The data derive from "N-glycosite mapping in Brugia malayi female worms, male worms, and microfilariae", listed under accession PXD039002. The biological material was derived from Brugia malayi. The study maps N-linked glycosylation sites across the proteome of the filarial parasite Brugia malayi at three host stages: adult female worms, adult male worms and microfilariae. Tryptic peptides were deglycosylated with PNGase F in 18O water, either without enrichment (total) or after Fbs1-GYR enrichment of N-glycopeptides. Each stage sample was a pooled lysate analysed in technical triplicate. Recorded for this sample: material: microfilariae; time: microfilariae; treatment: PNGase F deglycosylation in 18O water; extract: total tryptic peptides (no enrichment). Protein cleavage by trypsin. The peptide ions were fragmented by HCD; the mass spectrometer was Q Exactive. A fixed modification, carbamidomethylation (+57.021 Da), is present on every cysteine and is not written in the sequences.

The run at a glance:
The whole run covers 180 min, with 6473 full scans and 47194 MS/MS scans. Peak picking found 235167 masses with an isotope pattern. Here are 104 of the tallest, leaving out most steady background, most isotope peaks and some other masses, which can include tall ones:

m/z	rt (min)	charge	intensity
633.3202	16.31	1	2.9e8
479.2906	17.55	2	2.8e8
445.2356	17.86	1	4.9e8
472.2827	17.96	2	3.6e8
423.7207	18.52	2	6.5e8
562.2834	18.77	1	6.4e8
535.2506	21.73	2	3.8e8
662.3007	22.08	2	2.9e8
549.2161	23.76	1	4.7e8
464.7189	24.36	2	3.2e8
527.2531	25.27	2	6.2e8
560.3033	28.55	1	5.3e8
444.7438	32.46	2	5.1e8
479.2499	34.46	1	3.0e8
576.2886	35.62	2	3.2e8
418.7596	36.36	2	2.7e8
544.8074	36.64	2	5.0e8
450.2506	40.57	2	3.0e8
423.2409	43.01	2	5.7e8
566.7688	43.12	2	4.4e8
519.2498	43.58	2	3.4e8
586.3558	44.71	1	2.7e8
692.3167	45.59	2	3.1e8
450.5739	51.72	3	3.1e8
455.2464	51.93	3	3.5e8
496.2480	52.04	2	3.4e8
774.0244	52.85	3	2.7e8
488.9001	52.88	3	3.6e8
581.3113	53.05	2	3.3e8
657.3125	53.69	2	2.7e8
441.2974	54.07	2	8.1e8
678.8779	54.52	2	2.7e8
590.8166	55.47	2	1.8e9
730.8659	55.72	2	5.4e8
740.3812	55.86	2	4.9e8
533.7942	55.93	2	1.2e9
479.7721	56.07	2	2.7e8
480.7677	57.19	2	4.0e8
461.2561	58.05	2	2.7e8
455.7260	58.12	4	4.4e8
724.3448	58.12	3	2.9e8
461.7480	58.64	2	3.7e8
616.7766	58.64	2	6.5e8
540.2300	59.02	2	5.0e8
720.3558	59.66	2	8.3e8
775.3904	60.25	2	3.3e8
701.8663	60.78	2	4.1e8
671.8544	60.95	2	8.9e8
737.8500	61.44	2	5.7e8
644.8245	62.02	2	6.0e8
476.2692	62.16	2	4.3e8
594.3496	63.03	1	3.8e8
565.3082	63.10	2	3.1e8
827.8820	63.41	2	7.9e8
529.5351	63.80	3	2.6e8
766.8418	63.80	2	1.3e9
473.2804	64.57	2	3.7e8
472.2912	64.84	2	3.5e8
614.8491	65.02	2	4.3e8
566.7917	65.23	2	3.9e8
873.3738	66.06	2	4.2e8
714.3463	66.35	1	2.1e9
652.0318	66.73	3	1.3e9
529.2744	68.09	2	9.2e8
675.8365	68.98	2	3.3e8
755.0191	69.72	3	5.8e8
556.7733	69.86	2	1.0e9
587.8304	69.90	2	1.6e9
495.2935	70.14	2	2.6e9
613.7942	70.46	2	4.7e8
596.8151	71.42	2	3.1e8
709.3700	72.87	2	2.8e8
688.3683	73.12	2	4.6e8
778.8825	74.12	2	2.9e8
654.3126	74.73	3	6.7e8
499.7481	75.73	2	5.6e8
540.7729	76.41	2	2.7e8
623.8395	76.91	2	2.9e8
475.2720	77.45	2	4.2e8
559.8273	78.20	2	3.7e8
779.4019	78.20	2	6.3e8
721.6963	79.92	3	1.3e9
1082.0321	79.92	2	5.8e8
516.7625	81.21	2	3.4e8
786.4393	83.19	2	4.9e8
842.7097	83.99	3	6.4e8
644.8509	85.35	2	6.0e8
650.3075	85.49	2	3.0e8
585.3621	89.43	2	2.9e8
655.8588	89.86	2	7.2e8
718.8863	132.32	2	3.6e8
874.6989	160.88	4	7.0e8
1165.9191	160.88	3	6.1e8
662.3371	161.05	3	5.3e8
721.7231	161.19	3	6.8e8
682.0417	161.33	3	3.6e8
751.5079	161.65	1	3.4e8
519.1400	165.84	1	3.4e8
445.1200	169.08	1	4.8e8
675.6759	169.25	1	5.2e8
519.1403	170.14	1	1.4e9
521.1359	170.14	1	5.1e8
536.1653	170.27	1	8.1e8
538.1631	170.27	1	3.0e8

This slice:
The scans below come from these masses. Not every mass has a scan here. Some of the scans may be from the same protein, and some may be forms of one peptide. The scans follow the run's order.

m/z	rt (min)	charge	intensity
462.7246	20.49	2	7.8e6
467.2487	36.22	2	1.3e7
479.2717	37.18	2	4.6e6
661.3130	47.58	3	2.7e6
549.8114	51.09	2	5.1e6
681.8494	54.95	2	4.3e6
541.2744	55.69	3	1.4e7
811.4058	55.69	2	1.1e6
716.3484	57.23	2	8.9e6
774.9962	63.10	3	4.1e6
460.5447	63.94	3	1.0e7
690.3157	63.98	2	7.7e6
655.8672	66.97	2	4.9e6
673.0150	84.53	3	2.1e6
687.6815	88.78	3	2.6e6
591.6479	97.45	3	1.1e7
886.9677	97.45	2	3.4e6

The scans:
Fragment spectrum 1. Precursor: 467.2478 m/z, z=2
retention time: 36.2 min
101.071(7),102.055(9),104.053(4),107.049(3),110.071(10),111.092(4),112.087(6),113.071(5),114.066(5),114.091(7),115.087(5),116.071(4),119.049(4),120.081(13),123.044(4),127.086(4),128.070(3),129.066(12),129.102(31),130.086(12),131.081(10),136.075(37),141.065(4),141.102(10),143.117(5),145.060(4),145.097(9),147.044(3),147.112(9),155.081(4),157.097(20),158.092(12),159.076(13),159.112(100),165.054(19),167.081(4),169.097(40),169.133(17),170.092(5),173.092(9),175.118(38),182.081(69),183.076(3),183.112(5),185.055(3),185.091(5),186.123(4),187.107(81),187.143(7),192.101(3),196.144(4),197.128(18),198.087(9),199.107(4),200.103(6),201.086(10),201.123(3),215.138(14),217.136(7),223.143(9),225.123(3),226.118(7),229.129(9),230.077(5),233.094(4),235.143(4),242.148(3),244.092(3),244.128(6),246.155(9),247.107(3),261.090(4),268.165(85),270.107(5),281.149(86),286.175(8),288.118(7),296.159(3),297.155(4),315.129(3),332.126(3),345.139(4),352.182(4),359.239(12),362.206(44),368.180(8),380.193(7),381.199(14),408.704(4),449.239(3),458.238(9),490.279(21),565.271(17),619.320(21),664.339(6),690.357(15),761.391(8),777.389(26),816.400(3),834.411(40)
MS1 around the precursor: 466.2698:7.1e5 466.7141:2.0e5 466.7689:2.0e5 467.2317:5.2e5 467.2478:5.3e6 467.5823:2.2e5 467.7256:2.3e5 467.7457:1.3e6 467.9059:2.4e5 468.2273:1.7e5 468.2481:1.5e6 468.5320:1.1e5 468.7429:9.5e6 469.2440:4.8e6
Fragment annotation: 175.118 -> y1 +R | 246.155 -> y2 +A | 359.239 -> y3 +I | 490.279 -> y4 +M | 619.320 -> y5 +E | 690.357 -> y6 +A | 777.389 -> y7 +S | 834.411 -> y8 +G | 157.097 -> b2 +VG | 244.128 -> b3 +S | 158.092 -> y1-NH3 | 229.129 -> y2-NH3 | 380.193 -> y7-H2O++ | 816.400 -> y8-H2O | 408.704 -> y8-H2O++ | 226.118 -> b3-H2O | 297.155 -> b4-H2O | 129.102 -> a2 | 458.238 -> prec-H2O++ | 270.107 -> int. SAE-H2O | 288.118 -> int. SAE | 332.126 -> int. AEM | 345.139 -> int. GSAE | 102.055 -> imm E | 104.053 -> imm M | 112.087 -> imm R-NH3
Candidate: VGSAEMIAR
How sure: very likely, 90%
Next best: none found

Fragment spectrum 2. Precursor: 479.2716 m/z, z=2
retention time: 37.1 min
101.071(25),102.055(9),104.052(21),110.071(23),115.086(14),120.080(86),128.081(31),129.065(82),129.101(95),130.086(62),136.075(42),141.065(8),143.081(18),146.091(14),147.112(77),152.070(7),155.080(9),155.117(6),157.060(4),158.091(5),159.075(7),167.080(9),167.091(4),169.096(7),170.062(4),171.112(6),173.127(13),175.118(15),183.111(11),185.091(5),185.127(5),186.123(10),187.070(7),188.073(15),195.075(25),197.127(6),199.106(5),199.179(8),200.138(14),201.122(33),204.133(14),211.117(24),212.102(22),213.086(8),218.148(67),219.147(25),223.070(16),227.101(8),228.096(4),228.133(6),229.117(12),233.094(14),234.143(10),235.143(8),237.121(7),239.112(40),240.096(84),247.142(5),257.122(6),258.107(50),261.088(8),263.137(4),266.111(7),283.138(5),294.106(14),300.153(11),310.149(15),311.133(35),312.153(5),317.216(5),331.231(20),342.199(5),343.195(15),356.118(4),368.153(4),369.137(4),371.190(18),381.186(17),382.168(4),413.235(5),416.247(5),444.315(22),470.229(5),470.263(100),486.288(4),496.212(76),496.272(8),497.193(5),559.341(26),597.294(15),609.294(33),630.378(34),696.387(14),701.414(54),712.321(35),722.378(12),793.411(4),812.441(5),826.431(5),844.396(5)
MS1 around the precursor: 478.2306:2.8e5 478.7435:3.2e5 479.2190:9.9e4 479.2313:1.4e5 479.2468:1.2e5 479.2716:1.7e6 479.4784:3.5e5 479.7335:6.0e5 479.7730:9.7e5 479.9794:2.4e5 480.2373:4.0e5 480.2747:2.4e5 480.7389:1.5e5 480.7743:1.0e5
Fragment annotation: 147.112 -> y1 +K | 218.148 -> y2 +A | 331.231 -> y3 +I | 444.315 -> y4 +L | 559.341 -> y5 +D | 630.378 -> y6 +A | 701.414 -> y7 +A | 257.122 -> b2 +QQ | 129.101 -> y1-H2O | 130.086 -> y1-NH3 | 200.138 -> y2-H2O | 201.122 -> y2-NH3 | 812.441 -> y8-NH3 | 239.112 -> b2-H2O | 240.096 -> b2-NH3 | 310.149 -> b3-H2O | 311.133 -> b3-NH3 | 381.186 -> b4-H2O | 382.168 -> b4-NH3 | 496.212 -> b5-H2O | 497.193 -> b5-NH3 | 609.294 -> b6-H2O | 722.378 -> b7-H2O | 793.411 -> b8-H2O | 101.071 -> a1 | 470.263 -> prec-H2O++ | 115.086 -> int. AA-CO | 143.081 -> int. AA | 159.075 -> int. AD-CO | 185.127 -> int. IA | 187.070 -> int. AD | 229.117 -> int. DL | 258.107 -> int. AAD | 300.153 -> int. ADL | 342.199 -> int. DLI | 371.190 -> int. AADL | 413.235 -> int. ADLI
Candidate: QQAADLIAK
How sure: near certain, 99%
Next best: none found

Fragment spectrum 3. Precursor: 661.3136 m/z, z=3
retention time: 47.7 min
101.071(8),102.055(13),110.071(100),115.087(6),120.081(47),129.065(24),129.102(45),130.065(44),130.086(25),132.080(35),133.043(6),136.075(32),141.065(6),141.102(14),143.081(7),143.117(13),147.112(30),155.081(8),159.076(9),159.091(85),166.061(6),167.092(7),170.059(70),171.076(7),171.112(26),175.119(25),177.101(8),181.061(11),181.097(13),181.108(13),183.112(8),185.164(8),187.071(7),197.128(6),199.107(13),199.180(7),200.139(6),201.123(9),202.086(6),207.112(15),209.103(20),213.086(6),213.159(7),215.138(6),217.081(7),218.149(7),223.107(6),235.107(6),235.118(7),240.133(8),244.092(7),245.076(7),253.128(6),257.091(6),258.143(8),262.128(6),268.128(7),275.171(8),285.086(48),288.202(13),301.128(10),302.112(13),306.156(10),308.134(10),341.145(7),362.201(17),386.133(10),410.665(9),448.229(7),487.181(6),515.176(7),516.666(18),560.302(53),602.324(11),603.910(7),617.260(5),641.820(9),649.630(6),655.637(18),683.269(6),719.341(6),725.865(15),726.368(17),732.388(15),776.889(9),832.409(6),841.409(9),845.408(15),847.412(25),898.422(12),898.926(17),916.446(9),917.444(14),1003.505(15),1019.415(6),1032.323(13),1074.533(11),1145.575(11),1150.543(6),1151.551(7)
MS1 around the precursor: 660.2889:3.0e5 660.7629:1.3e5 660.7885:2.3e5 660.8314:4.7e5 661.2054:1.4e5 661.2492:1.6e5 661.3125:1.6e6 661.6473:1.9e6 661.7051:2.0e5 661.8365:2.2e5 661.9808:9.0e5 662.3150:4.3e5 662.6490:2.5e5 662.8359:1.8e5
Fragment annotation: 147.112 -> y1 +K | 218.149 -> y2 +A | 275.171 -> y3 +G | 362.201 -> y4 +S | 560.302 -> y6 +PT | 732.388 -> y8 +AT | 847.412 -> y9 +D | 1003.505 -> y11 +GV | 1074.533 -> y12 +A | 1145.575 -> y13 +A | 641.820 -> y14++ +H | 725.865 -> y16++ +PA | 898.422 -> y19++ +DET | 302.112 -> b2 +WD | 129.102 -> y1-H2O | 130.086 -> y1-NH3 | 200.139 -> y2-H2O | 201.123 -> y2-NH3 | 258.143 -> y3-NH3 | 655.637 -> prec-NH3+++ | 306.156 -> int. PAH | 448.229 -> int. PAHAA | 102.055 -> imm E | 110.071 -> imm H | 159.091 -> imm W | 726.368 -> y16++ isotope | 898.926 -> y19++ isotope
Candidate: WDETPAHAAGVDATPTSGAK
How sure: near certain, 99%
Next best: none found

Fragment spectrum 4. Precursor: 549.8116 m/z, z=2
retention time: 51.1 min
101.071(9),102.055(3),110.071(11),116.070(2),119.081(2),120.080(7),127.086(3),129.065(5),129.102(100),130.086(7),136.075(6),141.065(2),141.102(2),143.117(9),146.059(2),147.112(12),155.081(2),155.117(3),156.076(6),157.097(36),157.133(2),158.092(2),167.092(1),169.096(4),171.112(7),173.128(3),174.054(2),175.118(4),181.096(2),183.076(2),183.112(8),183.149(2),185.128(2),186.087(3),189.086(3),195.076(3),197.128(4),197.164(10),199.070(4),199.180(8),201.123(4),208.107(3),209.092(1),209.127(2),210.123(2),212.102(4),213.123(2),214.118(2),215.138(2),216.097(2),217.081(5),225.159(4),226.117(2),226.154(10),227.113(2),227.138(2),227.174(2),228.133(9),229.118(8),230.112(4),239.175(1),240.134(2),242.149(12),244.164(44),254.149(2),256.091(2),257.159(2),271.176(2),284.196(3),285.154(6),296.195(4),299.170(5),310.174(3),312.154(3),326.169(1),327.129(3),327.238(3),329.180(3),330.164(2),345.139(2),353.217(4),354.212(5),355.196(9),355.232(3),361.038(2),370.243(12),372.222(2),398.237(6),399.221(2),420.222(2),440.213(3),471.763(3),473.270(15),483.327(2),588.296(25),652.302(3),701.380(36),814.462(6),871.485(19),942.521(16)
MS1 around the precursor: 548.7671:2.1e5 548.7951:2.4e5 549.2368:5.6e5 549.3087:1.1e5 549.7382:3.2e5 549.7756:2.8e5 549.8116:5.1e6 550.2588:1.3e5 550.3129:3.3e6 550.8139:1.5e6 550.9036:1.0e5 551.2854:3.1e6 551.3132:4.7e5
Fragment annotation: 147.112 -> y1 +K | 244.164 -> y2 +P | 372.222 -> y3 +Q | 473.270 -> y4 +T | 588.296 -> y5 +D | 701.380 -> y6 +I | 814.462 -> y7 +L | 871.485 -> y8 +G | 942.521 -> y9 +A | 471.763 -> y9++ | 157.097 -> b2 +GV | 228.133 -> b3 +A | 285.154 -> b4 +G | 398.237 -> b5 +L | 130.086 -> y1-NH3 | 226.154 -> y2-H2O | 227.138 -> y2-NH3 | 354.212 -> y3-H2O | 355.196 -> y3-NH3 | 399.221 -> y7-NH3++ | 210.123 -> b3-H2O | 129.102 -> a2 | 257.159 -> a4 | 370.243 -> a5 | 129.065 -> int. AG | 143.117 -> int. VA-CO | 171.112 -> int. VA | 189.086 -> int. DT-CO | 199.070 -> int. DT-H2O | 199.180 -> int. LI-CO | 201.123 -> int. ID-CO | 212.102 -> int. TQ-H2O | 217.081 -> int. DT | 226.117 -> int. QP | 227.174 -> int. LI | 229.118 -> int. ID | 230.112 -> int. TQ | 242.149 -> int. AGL | 284.196 -> int. GLI | 312.154 -> int. IDT-H2O | 327.129 -> int. DTQ-H2O | 330.164 -> int. IDT | 345.139 -> int. DTQ | 355.232 -> int. AGLI | 101.071 -> imm Q
Candidate: GVAGLIDTQPK
How sure: near certain, 99%
Next best: none found

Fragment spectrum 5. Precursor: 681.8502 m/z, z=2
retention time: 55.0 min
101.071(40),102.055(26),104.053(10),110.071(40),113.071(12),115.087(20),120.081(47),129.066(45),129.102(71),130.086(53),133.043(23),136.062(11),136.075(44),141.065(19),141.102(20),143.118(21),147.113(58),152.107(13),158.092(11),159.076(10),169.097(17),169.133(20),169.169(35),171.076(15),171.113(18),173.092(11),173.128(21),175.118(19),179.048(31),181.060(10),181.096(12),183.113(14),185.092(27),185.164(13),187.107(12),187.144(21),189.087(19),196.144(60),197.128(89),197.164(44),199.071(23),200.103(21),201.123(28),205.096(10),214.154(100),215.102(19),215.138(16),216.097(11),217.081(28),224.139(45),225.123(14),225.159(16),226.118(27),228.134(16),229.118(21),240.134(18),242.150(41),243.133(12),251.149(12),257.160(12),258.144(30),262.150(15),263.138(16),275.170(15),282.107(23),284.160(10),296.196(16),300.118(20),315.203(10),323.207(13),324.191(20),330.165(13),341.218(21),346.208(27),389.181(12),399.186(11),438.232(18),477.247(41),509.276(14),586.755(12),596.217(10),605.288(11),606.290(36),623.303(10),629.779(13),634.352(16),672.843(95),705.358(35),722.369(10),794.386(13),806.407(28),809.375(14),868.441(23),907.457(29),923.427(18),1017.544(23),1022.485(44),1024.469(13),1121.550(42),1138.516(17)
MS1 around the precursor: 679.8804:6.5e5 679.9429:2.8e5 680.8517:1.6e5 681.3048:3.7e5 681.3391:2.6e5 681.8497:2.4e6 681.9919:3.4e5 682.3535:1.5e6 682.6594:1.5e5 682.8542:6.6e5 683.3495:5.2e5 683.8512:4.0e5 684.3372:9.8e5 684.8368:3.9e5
Fragment annotation: 147.113 -> y1 +K | 275.170 -> y2 +Q | 346.208 -> y3 +A | 477.247 -> y4 +M | 606.290 -> y5 +E | 705.358 -> y6 +V | 806.407 -> y7 +T | 907.457 -> y8 +T | 1022.485 -> y9 +D | 1121.550 -> y10 +V | 242.150 -> b2 +QL | 341.218 -> b3 +V | 129.102 -> y1-H2O | 130.086 -> y1-NH3 | 257.160 -> y2-H2O | 258.144 -> y2-NH3 | 224.139 -> b2-H2O | 225.123 -> b2-NH3 | 323.207 -> b3-H2O | 324.191 -> b3-NH3 | 438.232 -> b4-H2O | 868.441 -> b8-H2O | 101.071 -> a1 | 214.154 -> a2 | 672.843 -> prec-H2O++ | 330.165 -> int. TVE | 102.055 -> imm E | 104.053 -> imm M
Candidate: QLVDTTVEMAQK
How sure: near certain, 99%
Next best: none found

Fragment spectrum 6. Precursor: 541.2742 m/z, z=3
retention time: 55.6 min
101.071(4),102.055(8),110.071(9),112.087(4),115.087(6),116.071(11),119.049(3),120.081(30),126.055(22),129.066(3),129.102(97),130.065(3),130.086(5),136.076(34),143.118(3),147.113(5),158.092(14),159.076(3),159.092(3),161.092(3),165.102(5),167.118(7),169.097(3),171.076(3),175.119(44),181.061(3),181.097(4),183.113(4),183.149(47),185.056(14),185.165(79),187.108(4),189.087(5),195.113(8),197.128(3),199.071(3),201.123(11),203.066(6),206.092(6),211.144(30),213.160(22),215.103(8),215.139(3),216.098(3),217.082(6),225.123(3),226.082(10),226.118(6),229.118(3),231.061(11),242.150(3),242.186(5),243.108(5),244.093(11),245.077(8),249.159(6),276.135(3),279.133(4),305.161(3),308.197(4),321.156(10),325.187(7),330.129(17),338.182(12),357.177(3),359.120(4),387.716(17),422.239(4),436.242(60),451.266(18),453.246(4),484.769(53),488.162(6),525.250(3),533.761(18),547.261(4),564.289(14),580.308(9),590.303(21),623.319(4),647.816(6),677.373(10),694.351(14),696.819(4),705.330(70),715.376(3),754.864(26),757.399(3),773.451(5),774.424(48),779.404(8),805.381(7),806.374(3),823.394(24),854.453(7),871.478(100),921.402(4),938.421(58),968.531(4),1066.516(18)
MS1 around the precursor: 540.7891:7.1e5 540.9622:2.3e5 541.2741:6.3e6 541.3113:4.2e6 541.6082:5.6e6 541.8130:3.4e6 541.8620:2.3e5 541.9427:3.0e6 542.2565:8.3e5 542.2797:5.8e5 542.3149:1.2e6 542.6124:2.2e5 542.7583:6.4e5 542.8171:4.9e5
Fragment annotation: 175.119 -> y1 +R | 338.182 -> y2 +Y | 451.266 -> y3 +L | 580.308 -> y4 +E | 694.351 -> y5 +N | 823.394 -> y6 +E | 938.421 -> y7 +D | 1066.516 -> y8 +K | 533.761 -> y8++ | 590.303 -> y9++ +L | 647.816 -> y10++ +D | 705.330 -> y11++ +D | 754.864 -> y12++ +V | 213.160 -> b2 +IV | 158.092 -> y1-NH3 | 321.156 -> y2-NH3 | 805.381 -> y6-H2O | 806.374 -> y6-NH3 | 921.402 -> y7-NH3 | 525.250 -> y8-NH3++ | 696.819 -> y11-NH3++ | 185.165 -> a2 | 330.129 -> int. VDD | 357.177 -> int. NEL | 359.120 -> int. DEN | 488.162 -> int. DENE | 102.055 -> imm E | 112.087 -> imm R-NH3 | 136.076 -> imm Y
Candidate: IVDDLKDENELYR
How sure: near certain, 99%
Next best: none found
Likely interfering peptide: IPPPINQFR, 2+, precursor 541.31. Ions: 211.144 -> b2 | 308.197 -> b3 | 564.289 -> y4 | 677.373 -> y5 | 774.424 -> y6 | 871.478 -> y7 | 968.531 -> y8

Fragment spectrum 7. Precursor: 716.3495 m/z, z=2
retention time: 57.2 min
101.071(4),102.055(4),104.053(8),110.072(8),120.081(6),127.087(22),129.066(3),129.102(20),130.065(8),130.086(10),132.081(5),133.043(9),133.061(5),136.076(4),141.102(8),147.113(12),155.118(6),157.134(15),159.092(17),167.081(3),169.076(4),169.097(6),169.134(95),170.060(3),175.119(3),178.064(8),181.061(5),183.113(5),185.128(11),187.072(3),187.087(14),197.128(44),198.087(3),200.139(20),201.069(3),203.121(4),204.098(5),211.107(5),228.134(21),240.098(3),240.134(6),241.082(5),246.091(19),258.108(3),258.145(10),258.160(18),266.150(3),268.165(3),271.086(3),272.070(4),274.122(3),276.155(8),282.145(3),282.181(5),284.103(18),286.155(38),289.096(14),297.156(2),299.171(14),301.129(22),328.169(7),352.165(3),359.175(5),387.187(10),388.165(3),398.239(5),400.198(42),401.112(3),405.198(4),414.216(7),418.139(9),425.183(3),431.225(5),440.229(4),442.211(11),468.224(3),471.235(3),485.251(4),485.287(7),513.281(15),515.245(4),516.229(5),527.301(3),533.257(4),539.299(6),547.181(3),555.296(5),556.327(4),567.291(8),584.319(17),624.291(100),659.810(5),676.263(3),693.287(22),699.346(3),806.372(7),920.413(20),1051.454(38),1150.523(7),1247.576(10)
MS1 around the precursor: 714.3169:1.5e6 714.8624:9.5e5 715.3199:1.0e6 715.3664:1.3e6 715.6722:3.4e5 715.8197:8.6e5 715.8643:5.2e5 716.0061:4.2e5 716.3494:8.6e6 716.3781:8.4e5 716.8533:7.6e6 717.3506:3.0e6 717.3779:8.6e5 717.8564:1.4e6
Fragment annotation: 147.113 -> y1 +K | 276.155 -> y2 +E | 405.198 -> y3 +E | 533.257 -> y4 +Q | 693.287 -> y5 +C | 806.372 -> y6 +I | 920.413 -> y7 +N | 1051.454 -> y8 +M | 1150.523 -> y9 +V | 1247.576 -> y10 +P | 624.291 -> y10++ | 659.810 -> y11++ +A | 185.128 -> b2 +LA | 282.181 -> b3 +P | 129.102 -> y1-H2O | 130.086 -> y1-NH3 | 258.145 -> y2-H2O | 387.187 -> y3-H2O | 515.245 -> y4-H2O | 516.229 -> y4-NH3 | 676.263 -> y5-NH3 | 157.134 -> a2 | 268.165 -> int. APV | 328.169 -> int. PVM | 359.175 -> int. MNI | 388.165 -> int. NIC | 418.139 -> int. CQE | 442.211 -> int. PVMN | 547.181 -> int. CQEE | 555.296 -> int. PVMNI | 101.071 -> imm Q | 102.055 -> imm E | 104.053 -> imm M | 133.043 -> imm C(cam)
Candidate: LAPVMNICQEEK
How sure: near certain, 99%
Next best: none found

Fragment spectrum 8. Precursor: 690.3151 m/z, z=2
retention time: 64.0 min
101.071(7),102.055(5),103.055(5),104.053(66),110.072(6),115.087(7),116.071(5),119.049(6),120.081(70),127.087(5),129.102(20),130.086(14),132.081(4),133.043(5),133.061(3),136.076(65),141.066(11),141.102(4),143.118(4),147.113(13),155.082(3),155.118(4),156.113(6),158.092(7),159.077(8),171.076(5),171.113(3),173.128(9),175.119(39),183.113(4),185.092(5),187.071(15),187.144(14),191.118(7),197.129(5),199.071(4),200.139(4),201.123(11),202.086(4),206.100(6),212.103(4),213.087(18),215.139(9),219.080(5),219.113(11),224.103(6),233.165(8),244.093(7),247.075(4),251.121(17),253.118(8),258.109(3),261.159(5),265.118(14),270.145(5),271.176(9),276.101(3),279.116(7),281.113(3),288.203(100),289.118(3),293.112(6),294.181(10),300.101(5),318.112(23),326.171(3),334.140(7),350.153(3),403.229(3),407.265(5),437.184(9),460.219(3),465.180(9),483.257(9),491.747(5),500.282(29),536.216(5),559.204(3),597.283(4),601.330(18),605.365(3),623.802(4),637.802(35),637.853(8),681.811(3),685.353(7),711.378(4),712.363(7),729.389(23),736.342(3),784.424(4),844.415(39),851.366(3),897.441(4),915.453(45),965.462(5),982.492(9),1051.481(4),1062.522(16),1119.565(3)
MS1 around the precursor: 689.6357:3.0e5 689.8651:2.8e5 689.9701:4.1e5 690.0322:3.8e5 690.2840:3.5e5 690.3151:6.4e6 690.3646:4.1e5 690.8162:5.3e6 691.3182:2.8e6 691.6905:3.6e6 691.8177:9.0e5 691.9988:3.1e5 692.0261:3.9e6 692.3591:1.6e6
Fragment annotation: 175.119 -> y1 +R | 288.203 -> y2 +I | 403.229 -> y3 +D | 500.282 -> y4 +P | 601.330 -> y5 +T | 729.389 -> y6 +Q | 844.415 -> y7 +D | 915.453 -> y8 +A | 1062.522 -> y9 +F | 597.283 -> y10++ +M | 187.071 -> b2 +AD | 318.112 -> b3 +M | 465.180 -> b4 +F | 536.216 -> b5 +A | 158.092 -> y1-NH3 | 271.176 -> y2-NH3 | 483.257 -> y4-NH3 | 711.378 -> y6-H2O | 712.363 -> y6-NH3 | 897.441 -> y8-H2O | 300.101 -> b3-H2O | 159.077 -> a2 | 437.184 -> a4 | 185.092 -> int. PD-CO | 191.118 -> int. FA-CO | 213.087 -> int. PD | 219.080 -> int. DM-CO | 219.113 -> int. FA | 244.093 -> int. DQ | 247.075 -> int. DM | 251.121 -> int. MF-CO | 279.116 -> int. MF | 326.171 -> int. PDI | 334.140 -> int. FAD | 350.153 -> int. MFA | 101.071 -> imm Q | 104.053 -> imm M | 120.081 -> imm F
Candidate: ADMFADQTPDIR
How sure: near certain, 99%
Next best: none found

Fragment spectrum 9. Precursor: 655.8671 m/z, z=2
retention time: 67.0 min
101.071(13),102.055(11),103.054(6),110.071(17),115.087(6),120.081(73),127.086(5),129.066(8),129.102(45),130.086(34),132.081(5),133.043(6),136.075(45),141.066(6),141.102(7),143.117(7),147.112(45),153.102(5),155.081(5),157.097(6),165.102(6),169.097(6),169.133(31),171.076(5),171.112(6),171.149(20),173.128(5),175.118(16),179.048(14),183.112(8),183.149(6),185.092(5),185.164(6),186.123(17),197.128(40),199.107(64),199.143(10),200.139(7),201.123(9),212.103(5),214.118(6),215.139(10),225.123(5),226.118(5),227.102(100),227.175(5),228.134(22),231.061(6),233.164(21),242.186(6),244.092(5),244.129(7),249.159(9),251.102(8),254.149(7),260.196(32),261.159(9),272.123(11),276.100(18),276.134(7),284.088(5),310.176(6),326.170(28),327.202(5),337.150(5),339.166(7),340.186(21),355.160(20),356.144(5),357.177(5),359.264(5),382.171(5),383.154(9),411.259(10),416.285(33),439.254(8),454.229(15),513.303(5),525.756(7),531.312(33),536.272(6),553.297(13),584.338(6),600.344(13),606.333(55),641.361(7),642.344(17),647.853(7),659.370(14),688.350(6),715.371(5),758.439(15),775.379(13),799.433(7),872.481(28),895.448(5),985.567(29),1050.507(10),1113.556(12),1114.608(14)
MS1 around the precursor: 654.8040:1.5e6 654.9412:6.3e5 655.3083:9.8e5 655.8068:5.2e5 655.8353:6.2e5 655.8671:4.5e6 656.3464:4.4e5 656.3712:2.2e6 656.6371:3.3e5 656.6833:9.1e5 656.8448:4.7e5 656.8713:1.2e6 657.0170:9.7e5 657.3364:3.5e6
Fragment annotation: 147.112 -> y1 +K | 260.196 -> y2 +L | 359.264 -> y3 +V | 416.285 -> y4 +G | 531.312 -> y5 +N[+0.9840] | 659.370 -> y6 +Q | 758.439 -> y7 +V | 872.481 -> y8 +N | 985.567 -> y9 +I | 1114.608 -> y10 +E | 606.333 -> y11++ +P | 197.128 -> b2 +VP | 326.170 -> b3 +E | 439.254 -> b4 +I | 553.297 -> b5 +N | 895.448 -> b8 +VQN[+0.9840] | 129.102 -> y1-H2O | 130.086 -> y1-NH3 | 242.186 -> y2-H2O | 642.344 -> y6-NH3 | 536.272 -> b5-NH3 | 169.133 -> a2 | 411.259 -> a4 | 272.123 -> int. N[+0.9840]GV | 327.202 -> int. INV | 339.166 -> int. EIN-H2O | 340.186 -> int. PEI | 357.177 -> int. EIN | 454.229 -> int. PEIN | 101.071 -> imm Q | 102.055 -> imm E
Candidate: VPEINVQN[+0.9840]GVLK
How sure: toss-up, 50%
Next best: VPELNVQN[+0.9840]GVLK, toss-up, 50%
These differ only by I and L, which have the same mass.

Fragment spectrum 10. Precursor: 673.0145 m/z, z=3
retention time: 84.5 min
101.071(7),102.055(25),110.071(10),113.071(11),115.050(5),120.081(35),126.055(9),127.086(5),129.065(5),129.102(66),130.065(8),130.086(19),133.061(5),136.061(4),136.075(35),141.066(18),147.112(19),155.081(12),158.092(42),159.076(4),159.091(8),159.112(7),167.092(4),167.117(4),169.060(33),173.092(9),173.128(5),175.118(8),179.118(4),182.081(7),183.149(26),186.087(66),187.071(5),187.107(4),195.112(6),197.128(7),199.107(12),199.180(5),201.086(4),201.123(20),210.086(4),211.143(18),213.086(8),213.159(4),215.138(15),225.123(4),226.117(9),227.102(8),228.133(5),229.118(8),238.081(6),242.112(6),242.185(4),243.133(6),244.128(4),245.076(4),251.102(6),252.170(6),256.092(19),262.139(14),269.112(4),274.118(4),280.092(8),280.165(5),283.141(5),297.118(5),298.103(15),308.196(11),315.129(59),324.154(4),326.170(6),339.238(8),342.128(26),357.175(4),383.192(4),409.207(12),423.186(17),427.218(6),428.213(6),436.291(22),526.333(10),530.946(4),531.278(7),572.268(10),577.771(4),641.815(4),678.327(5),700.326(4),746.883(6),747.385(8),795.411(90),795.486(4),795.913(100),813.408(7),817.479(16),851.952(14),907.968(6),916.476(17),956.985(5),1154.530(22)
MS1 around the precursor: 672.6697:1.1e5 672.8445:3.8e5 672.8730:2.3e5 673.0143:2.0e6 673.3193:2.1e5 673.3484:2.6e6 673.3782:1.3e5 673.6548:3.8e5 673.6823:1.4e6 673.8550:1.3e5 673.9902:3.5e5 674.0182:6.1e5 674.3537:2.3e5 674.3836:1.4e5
Fragment annotation: 147.112 -> y1 +K | 262.139 -> y2 +D | 409.207 -> y3 +F | 572.268 -> y4 +Y | 700.326 -> y5 +Q | 813.408 -> y6 +I | 1154.530 -> y9 +PED | 577.771 -> y9++ | 641.815 -> y10++ +K | 746.883 -> y12++ +PL | 795.411 -> y13++ +P | 851.952 -> y14++ +L | 916.476 -> y15++ +E | 186.087 -> b2 +NA | 315.129 -> b3 +E | 428.213 -> b4 +L | 129.102 -> y1-H2O | 130.086 -> y1-NH3 | 244.128 -> y2-H2O | 907.968 -> y15-NH3++ | 169.060 -> b2-NH3 | 297.118 -> b3-H2O | 298.103 -> b3-NH3 | 795.913 -> b14-H2O++ | 158.092 -> a2 | 167.117 -> int. PP-CO | 173.092 -> int. AE-CO | 183.149 -> int. LP-CO | 195.112 -> int. PP | 199.107 -> int. PE-CO | 201.086 -> int. AE | 201.123 -> int. DI-CO | 211.143 -> int. LP | 215.138 -> int. EL-CO | 225.123 -> int. EL-H2O | 227.102 -> int. PE | 229.118 -> int. DI | 242.185 -> int. LK | 243.133 -> int. EL | 245.076 -> int. ED | 308.196 -> int. LPP | 339.238 -> int. PLK | 342.128 -> int. PED | 357.175 -> int. DIQ | 436.291 -> int. PPLK | 101.071 -> imm Q | 102.055 -> imm E | 120.081 -> imm F | 136.075 -> imm Y | 747.385 -> y12++ isotope
Candidate: NAELPPLKPEDIQYFDK
How sure: near certain, 99%
Next best: none found

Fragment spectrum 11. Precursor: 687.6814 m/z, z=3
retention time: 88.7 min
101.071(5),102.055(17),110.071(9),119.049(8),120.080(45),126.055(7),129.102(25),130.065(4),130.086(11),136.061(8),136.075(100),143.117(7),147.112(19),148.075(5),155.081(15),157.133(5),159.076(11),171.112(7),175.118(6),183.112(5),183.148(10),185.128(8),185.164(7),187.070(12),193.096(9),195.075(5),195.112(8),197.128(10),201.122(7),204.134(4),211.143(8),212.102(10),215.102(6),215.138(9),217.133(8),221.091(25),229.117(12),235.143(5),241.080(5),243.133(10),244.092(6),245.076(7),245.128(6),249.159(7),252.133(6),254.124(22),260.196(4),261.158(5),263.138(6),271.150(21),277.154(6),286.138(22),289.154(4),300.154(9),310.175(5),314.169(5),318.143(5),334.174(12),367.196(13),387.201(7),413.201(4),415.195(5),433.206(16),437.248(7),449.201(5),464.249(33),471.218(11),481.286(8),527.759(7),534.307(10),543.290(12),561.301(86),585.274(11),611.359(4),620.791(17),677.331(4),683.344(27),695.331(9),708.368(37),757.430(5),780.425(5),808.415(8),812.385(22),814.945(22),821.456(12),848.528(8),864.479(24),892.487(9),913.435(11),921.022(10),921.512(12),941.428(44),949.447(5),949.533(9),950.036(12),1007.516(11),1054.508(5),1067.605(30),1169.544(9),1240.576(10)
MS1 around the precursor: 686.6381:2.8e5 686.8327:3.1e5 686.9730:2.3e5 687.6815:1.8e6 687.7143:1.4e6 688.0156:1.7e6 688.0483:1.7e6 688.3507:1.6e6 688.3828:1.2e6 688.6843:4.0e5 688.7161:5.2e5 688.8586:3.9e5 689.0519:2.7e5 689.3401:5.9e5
Fragment annotation: 147.112 -> y1 +K | 310.175 -> y2 +Y | 367.196 -> y3 +G | 464.249 -> y4 +P | 561.301 -> y5 +P | 708.368 -> y6 +F | 821.456 -> y7 +L | 892.487 -> y8 +A | 1007.516 -> y9 +D | 271.150 -> b2 +NR | 481.286 -> b4 +PL | 683.344 -> b6 +SD | 812.385 -> b7 +E | 941.428 -> b8 +E | 471.218 -> b8++ | 1054.508 -> b9 +L | 527.759 -> b9++ | 1169.544 -> b10 +D | 585.274 -> b10++ | 1240.576 -> b11 +A | 620.791 -> b11++ | 677.331 -> b12++ +L | 129.102 -> y1-H2O | 130.086 -> y1-NH3 | 254.124 -> b2-NH3 | 949.447 -> b17-NH3++ | 913.435 -> a8 | 155.081 -> int. PG | 157.133 -> int. AL-CO | 159.076 -> int. DA-CO | 183.112 -> int. LS-H2O | 183.148 -> int. PL-CO | 185.128 -> int. AL | 187.070 -> int. DA | 193.096 -> int. GY-CO | 195.112 -> int. PP | 201.122 -> int. LS | 211.143 -> int. PL | 215.138 -> int. EL-CO | 217.133 -> int. FP-CO | 221.091 -> int. GY | 229.117 -> int. LD | 243.133 -> int. EL | 245.076 -> int. DE | 245.128 -> int. FP | 252.133 -> int. PPG | 261.158 -> int. LF | 300.154 -> int. LDA | 318.143 -> int. PGY | 413.201 -> int. PLSD | 415.195 -> int. PPGY | 102.055 -> imm E | 120.080 -> imm F | 136.075 -> imm Y
Candidate: NRPLSDEELDALFPPGYK
How sure: near certain, 99%
Next best: none found

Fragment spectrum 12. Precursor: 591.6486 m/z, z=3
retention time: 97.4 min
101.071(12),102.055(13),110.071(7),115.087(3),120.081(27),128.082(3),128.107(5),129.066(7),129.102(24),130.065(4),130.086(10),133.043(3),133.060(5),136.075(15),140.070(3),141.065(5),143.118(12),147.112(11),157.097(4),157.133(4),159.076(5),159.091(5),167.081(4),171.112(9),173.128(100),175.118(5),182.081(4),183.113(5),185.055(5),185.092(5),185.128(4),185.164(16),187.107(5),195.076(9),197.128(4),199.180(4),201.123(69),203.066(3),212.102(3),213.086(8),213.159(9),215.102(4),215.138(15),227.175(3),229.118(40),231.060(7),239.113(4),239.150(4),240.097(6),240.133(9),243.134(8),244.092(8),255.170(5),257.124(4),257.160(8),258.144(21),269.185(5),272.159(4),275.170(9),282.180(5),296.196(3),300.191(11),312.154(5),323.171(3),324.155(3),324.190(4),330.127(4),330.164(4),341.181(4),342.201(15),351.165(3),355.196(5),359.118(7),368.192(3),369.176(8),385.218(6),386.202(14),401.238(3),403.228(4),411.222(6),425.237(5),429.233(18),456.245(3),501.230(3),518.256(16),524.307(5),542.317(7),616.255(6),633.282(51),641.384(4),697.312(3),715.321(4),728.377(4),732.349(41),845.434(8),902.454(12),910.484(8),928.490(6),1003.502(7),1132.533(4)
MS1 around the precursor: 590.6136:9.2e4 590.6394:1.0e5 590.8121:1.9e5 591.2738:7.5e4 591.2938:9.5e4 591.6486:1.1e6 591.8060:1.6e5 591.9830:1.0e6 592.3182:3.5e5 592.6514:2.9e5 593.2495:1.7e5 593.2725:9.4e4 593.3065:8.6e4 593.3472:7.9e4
Fragment annotation: 147.112 -> y1 +K | 275.170 -> y2 +Q | 403.228 -> y3 +Q | 518.256 -> y4 +D | 633.282 -> y5 +D | 732.349 -> y6 +V | 845.434 -> y7 +L | 902.454 -> y8 +G | 1003.502 -> y9 +T | 201.123 -> b2 +SL | 300.191 -> b3 +V | 429.233 -> b4 +E | 542.317 -> b5 +I | 641.384 -> b6 +V | 928.490 -> b9 +ETG | 129.102 -> y1-H2O | 130.086 -> y1-NH3 | 257.160 -> y2-H2O | 258.144 -> y2-NH3 | 385.218 -> y3-H2O | 386.202 -> y3-NH3 | 501.230 -> y4-NH3 | 616.255 -> y5-NH3 | 715.321 -> y6-NH3 | 183.113 -> b2-H2O | 282.180 -> b3-H2O | 411.222 -> b4-H2O | 524.307 -> b5-H2O | 910.484 -> b9-H2O | 173.128 -> a2 | 401.238 -> a4 | 141.065 -> int. TG-H2O | 143.118 -> int. GL-CO | 159.076 -> int. TG | 171.112 -> int. GL | 185.164 -> int. LV-CO | 187.107 -> int. VD-CO | 203.066 -> int. DD-CO | 213.159 -> int. LV | 215.102 -> int. VD | 215.138 -> int. EI-CO | 229.118 -> int. VE | 231.060 -> int. DD | 243.134 -> int. EI | 244.092 -> int. DQ | 257.124 -> int. QQ | 272.159 -> int. TGL | 312.154 -> int. VET-H2O | 324.190 -> int. LVE-H2O | 330.127 -> int. VDD | 330.164 -> int. VET | 342.201 -> int. LVE | 359.118 -> int. DDQ | 101.071 -> imm Q | 102.055 -> imm E
Candidate: SLVEIVETGLVDDQQK
How sure: near certain, 99%
Next best: none found

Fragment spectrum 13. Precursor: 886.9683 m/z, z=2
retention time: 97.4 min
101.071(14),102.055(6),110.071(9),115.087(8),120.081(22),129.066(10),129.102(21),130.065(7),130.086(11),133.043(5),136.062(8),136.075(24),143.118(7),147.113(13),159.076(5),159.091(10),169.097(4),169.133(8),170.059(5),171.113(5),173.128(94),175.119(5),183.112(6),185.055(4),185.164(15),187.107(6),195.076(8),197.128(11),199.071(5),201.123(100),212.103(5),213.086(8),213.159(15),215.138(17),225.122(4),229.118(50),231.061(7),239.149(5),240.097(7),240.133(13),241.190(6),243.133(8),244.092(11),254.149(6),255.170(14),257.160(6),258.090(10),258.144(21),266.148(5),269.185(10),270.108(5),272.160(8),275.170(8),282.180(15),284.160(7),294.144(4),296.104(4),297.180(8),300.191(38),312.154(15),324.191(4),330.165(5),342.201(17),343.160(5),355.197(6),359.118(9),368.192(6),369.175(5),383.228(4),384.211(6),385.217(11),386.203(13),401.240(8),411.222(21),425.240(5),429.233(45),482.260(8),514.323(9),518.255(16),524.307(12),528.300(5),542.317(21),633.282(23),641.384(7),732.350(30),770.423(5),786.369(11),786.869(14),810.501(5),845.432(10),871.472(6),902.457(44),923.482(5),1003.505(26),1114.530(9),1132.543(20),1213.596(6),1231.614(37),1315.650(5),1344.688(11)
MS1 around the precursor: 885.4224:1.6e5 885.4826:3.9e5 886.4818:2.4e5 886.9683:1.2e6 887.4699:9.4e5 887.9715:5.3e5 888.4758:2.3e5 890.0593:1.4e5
Same neutral mass as scan 12, at another charge and at about the same time. Shared peaks include scan 12's y1, y2, y4, y5, y6, y7, y8 and y9.
Fragment annotation: 147.113 -> y1 +K | 275.170 -> y2 +Q | 518.255 -> y4 +DQ | 633.282 -> y5 +D | 732.350 -> y6 +V | 845.432 -> y7 +L | 902.457 -> y8 +G | 1003.505 -> y9 +T | 1132.543 -> y10 +E | 1231.614 -> y11 +V | 1344.688 -> y12 +I | 201.123 -> b2 +SL | 300.191 -> b3 +V | 429.233 -> b4 +E | 542.317 -> b5 +I | 641.384 -> b6 +V | 770.423 -> b7 +E | 871.472 -> b8 +T | 129.102 -> y1-H2O | 130.086 -> y1-NH3 | 257.160 -> y2-H2O | 258.144 -> y2-NH3 | 385.217 -> y3-H2O | 386.203 -> y3-NH3 | 1114.530 -> y10-H2O | 1213.596 -> y11-H2O | 183.112 -> b2-H2O | 282.180 -> b3-H2O | 411.222 -> b4-H2O | 524.307 -> b5-H2O | 173.128 -> a2 | 401.240 -> a4 | 514.323 -> a5 | 143.118 -> int. GL-CO | 159.076 -> int. TG | 171.113 -> int. GL | 185.164 -> int. LV-CO | 213.159 -> int. LV | 215.138 -> int. EI-CO | 225.122 -> int. EI-H2O | 229.118 -> int. VE | 231.061 -> int. DD | 243.133 -> int. EI | 244.092 -> int. DQ | 254.149 -> int. TGL-H2O | 272.160 -> int. TGL | 312.154 -> int. VET-H2O | 324.191 -> int. LVE-H2O | 330.165 -> int. VET | 342.201 -> int. LVE | 359.118 -> int. DDQ | 101.071 -> imm Q | 102.055 -> imm E
Candidate: SLVEIVETGLVDDQQK
How sure: near certain, 99%
Next best: none found

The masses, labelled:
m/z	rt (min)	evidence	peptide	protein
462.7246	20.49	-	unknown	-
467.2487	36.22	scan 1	VGSAEMIAR	Bma-sftb-1
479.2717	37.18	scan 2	QQAADLIAK	Bma-sftb-1
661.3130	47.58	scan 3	WDETPAHAAGVDATPTSGAK	Bma-sftb-1
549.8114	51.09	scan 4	GVAGLIDTQPK	Bma-sftb-1
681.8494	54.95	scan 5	QLVDTTVEMAQK	Bma-sftb-1
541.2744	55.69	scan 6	IVDDLKDENELYR	Bma-sftb-1
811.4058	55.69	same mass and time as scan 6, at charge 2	IVDDLKDENELYR	Bma-sftb-1
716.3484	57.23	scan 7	LAPVMNICQEEK	Bma-sftb-1
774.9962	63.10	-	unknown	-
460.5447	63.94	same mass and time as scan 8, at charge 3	ADMFADQTPDIR	Bma-sftb-1
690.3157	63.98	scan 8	ADMFADQTPDIR	Bma-sftb-1
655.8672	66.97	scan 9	VPEINVQN[+0.9840]GVLK (I or L uncertain)	Bma-sftb-1
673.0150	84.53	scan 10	NAELPPLKPEDIQYFDK	Bma-sftb-1
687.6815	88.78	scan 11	NRPLSDEELDALFPPGYK	Bma-sftb-1
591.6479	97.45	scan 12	SLVEIVETGLVDDQQK	Bma-sftb-1
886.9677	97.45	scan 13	SLVEIVETGLVDDQQK	Bma-sftb-1

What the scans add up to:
- Scans 1, 2, 3, 4, 5, 6, 7, 8, 9, 10, 11, 12 and 13: 12 peptides of Bm5671, isoform c (Bma-sftb-1, A0A0J9YC49). These scans cover residues 138-149, 246-265, 419-436, 485-512, 720-735, 867-900, 984-1004 and 1173-1184 of its 1339 residues.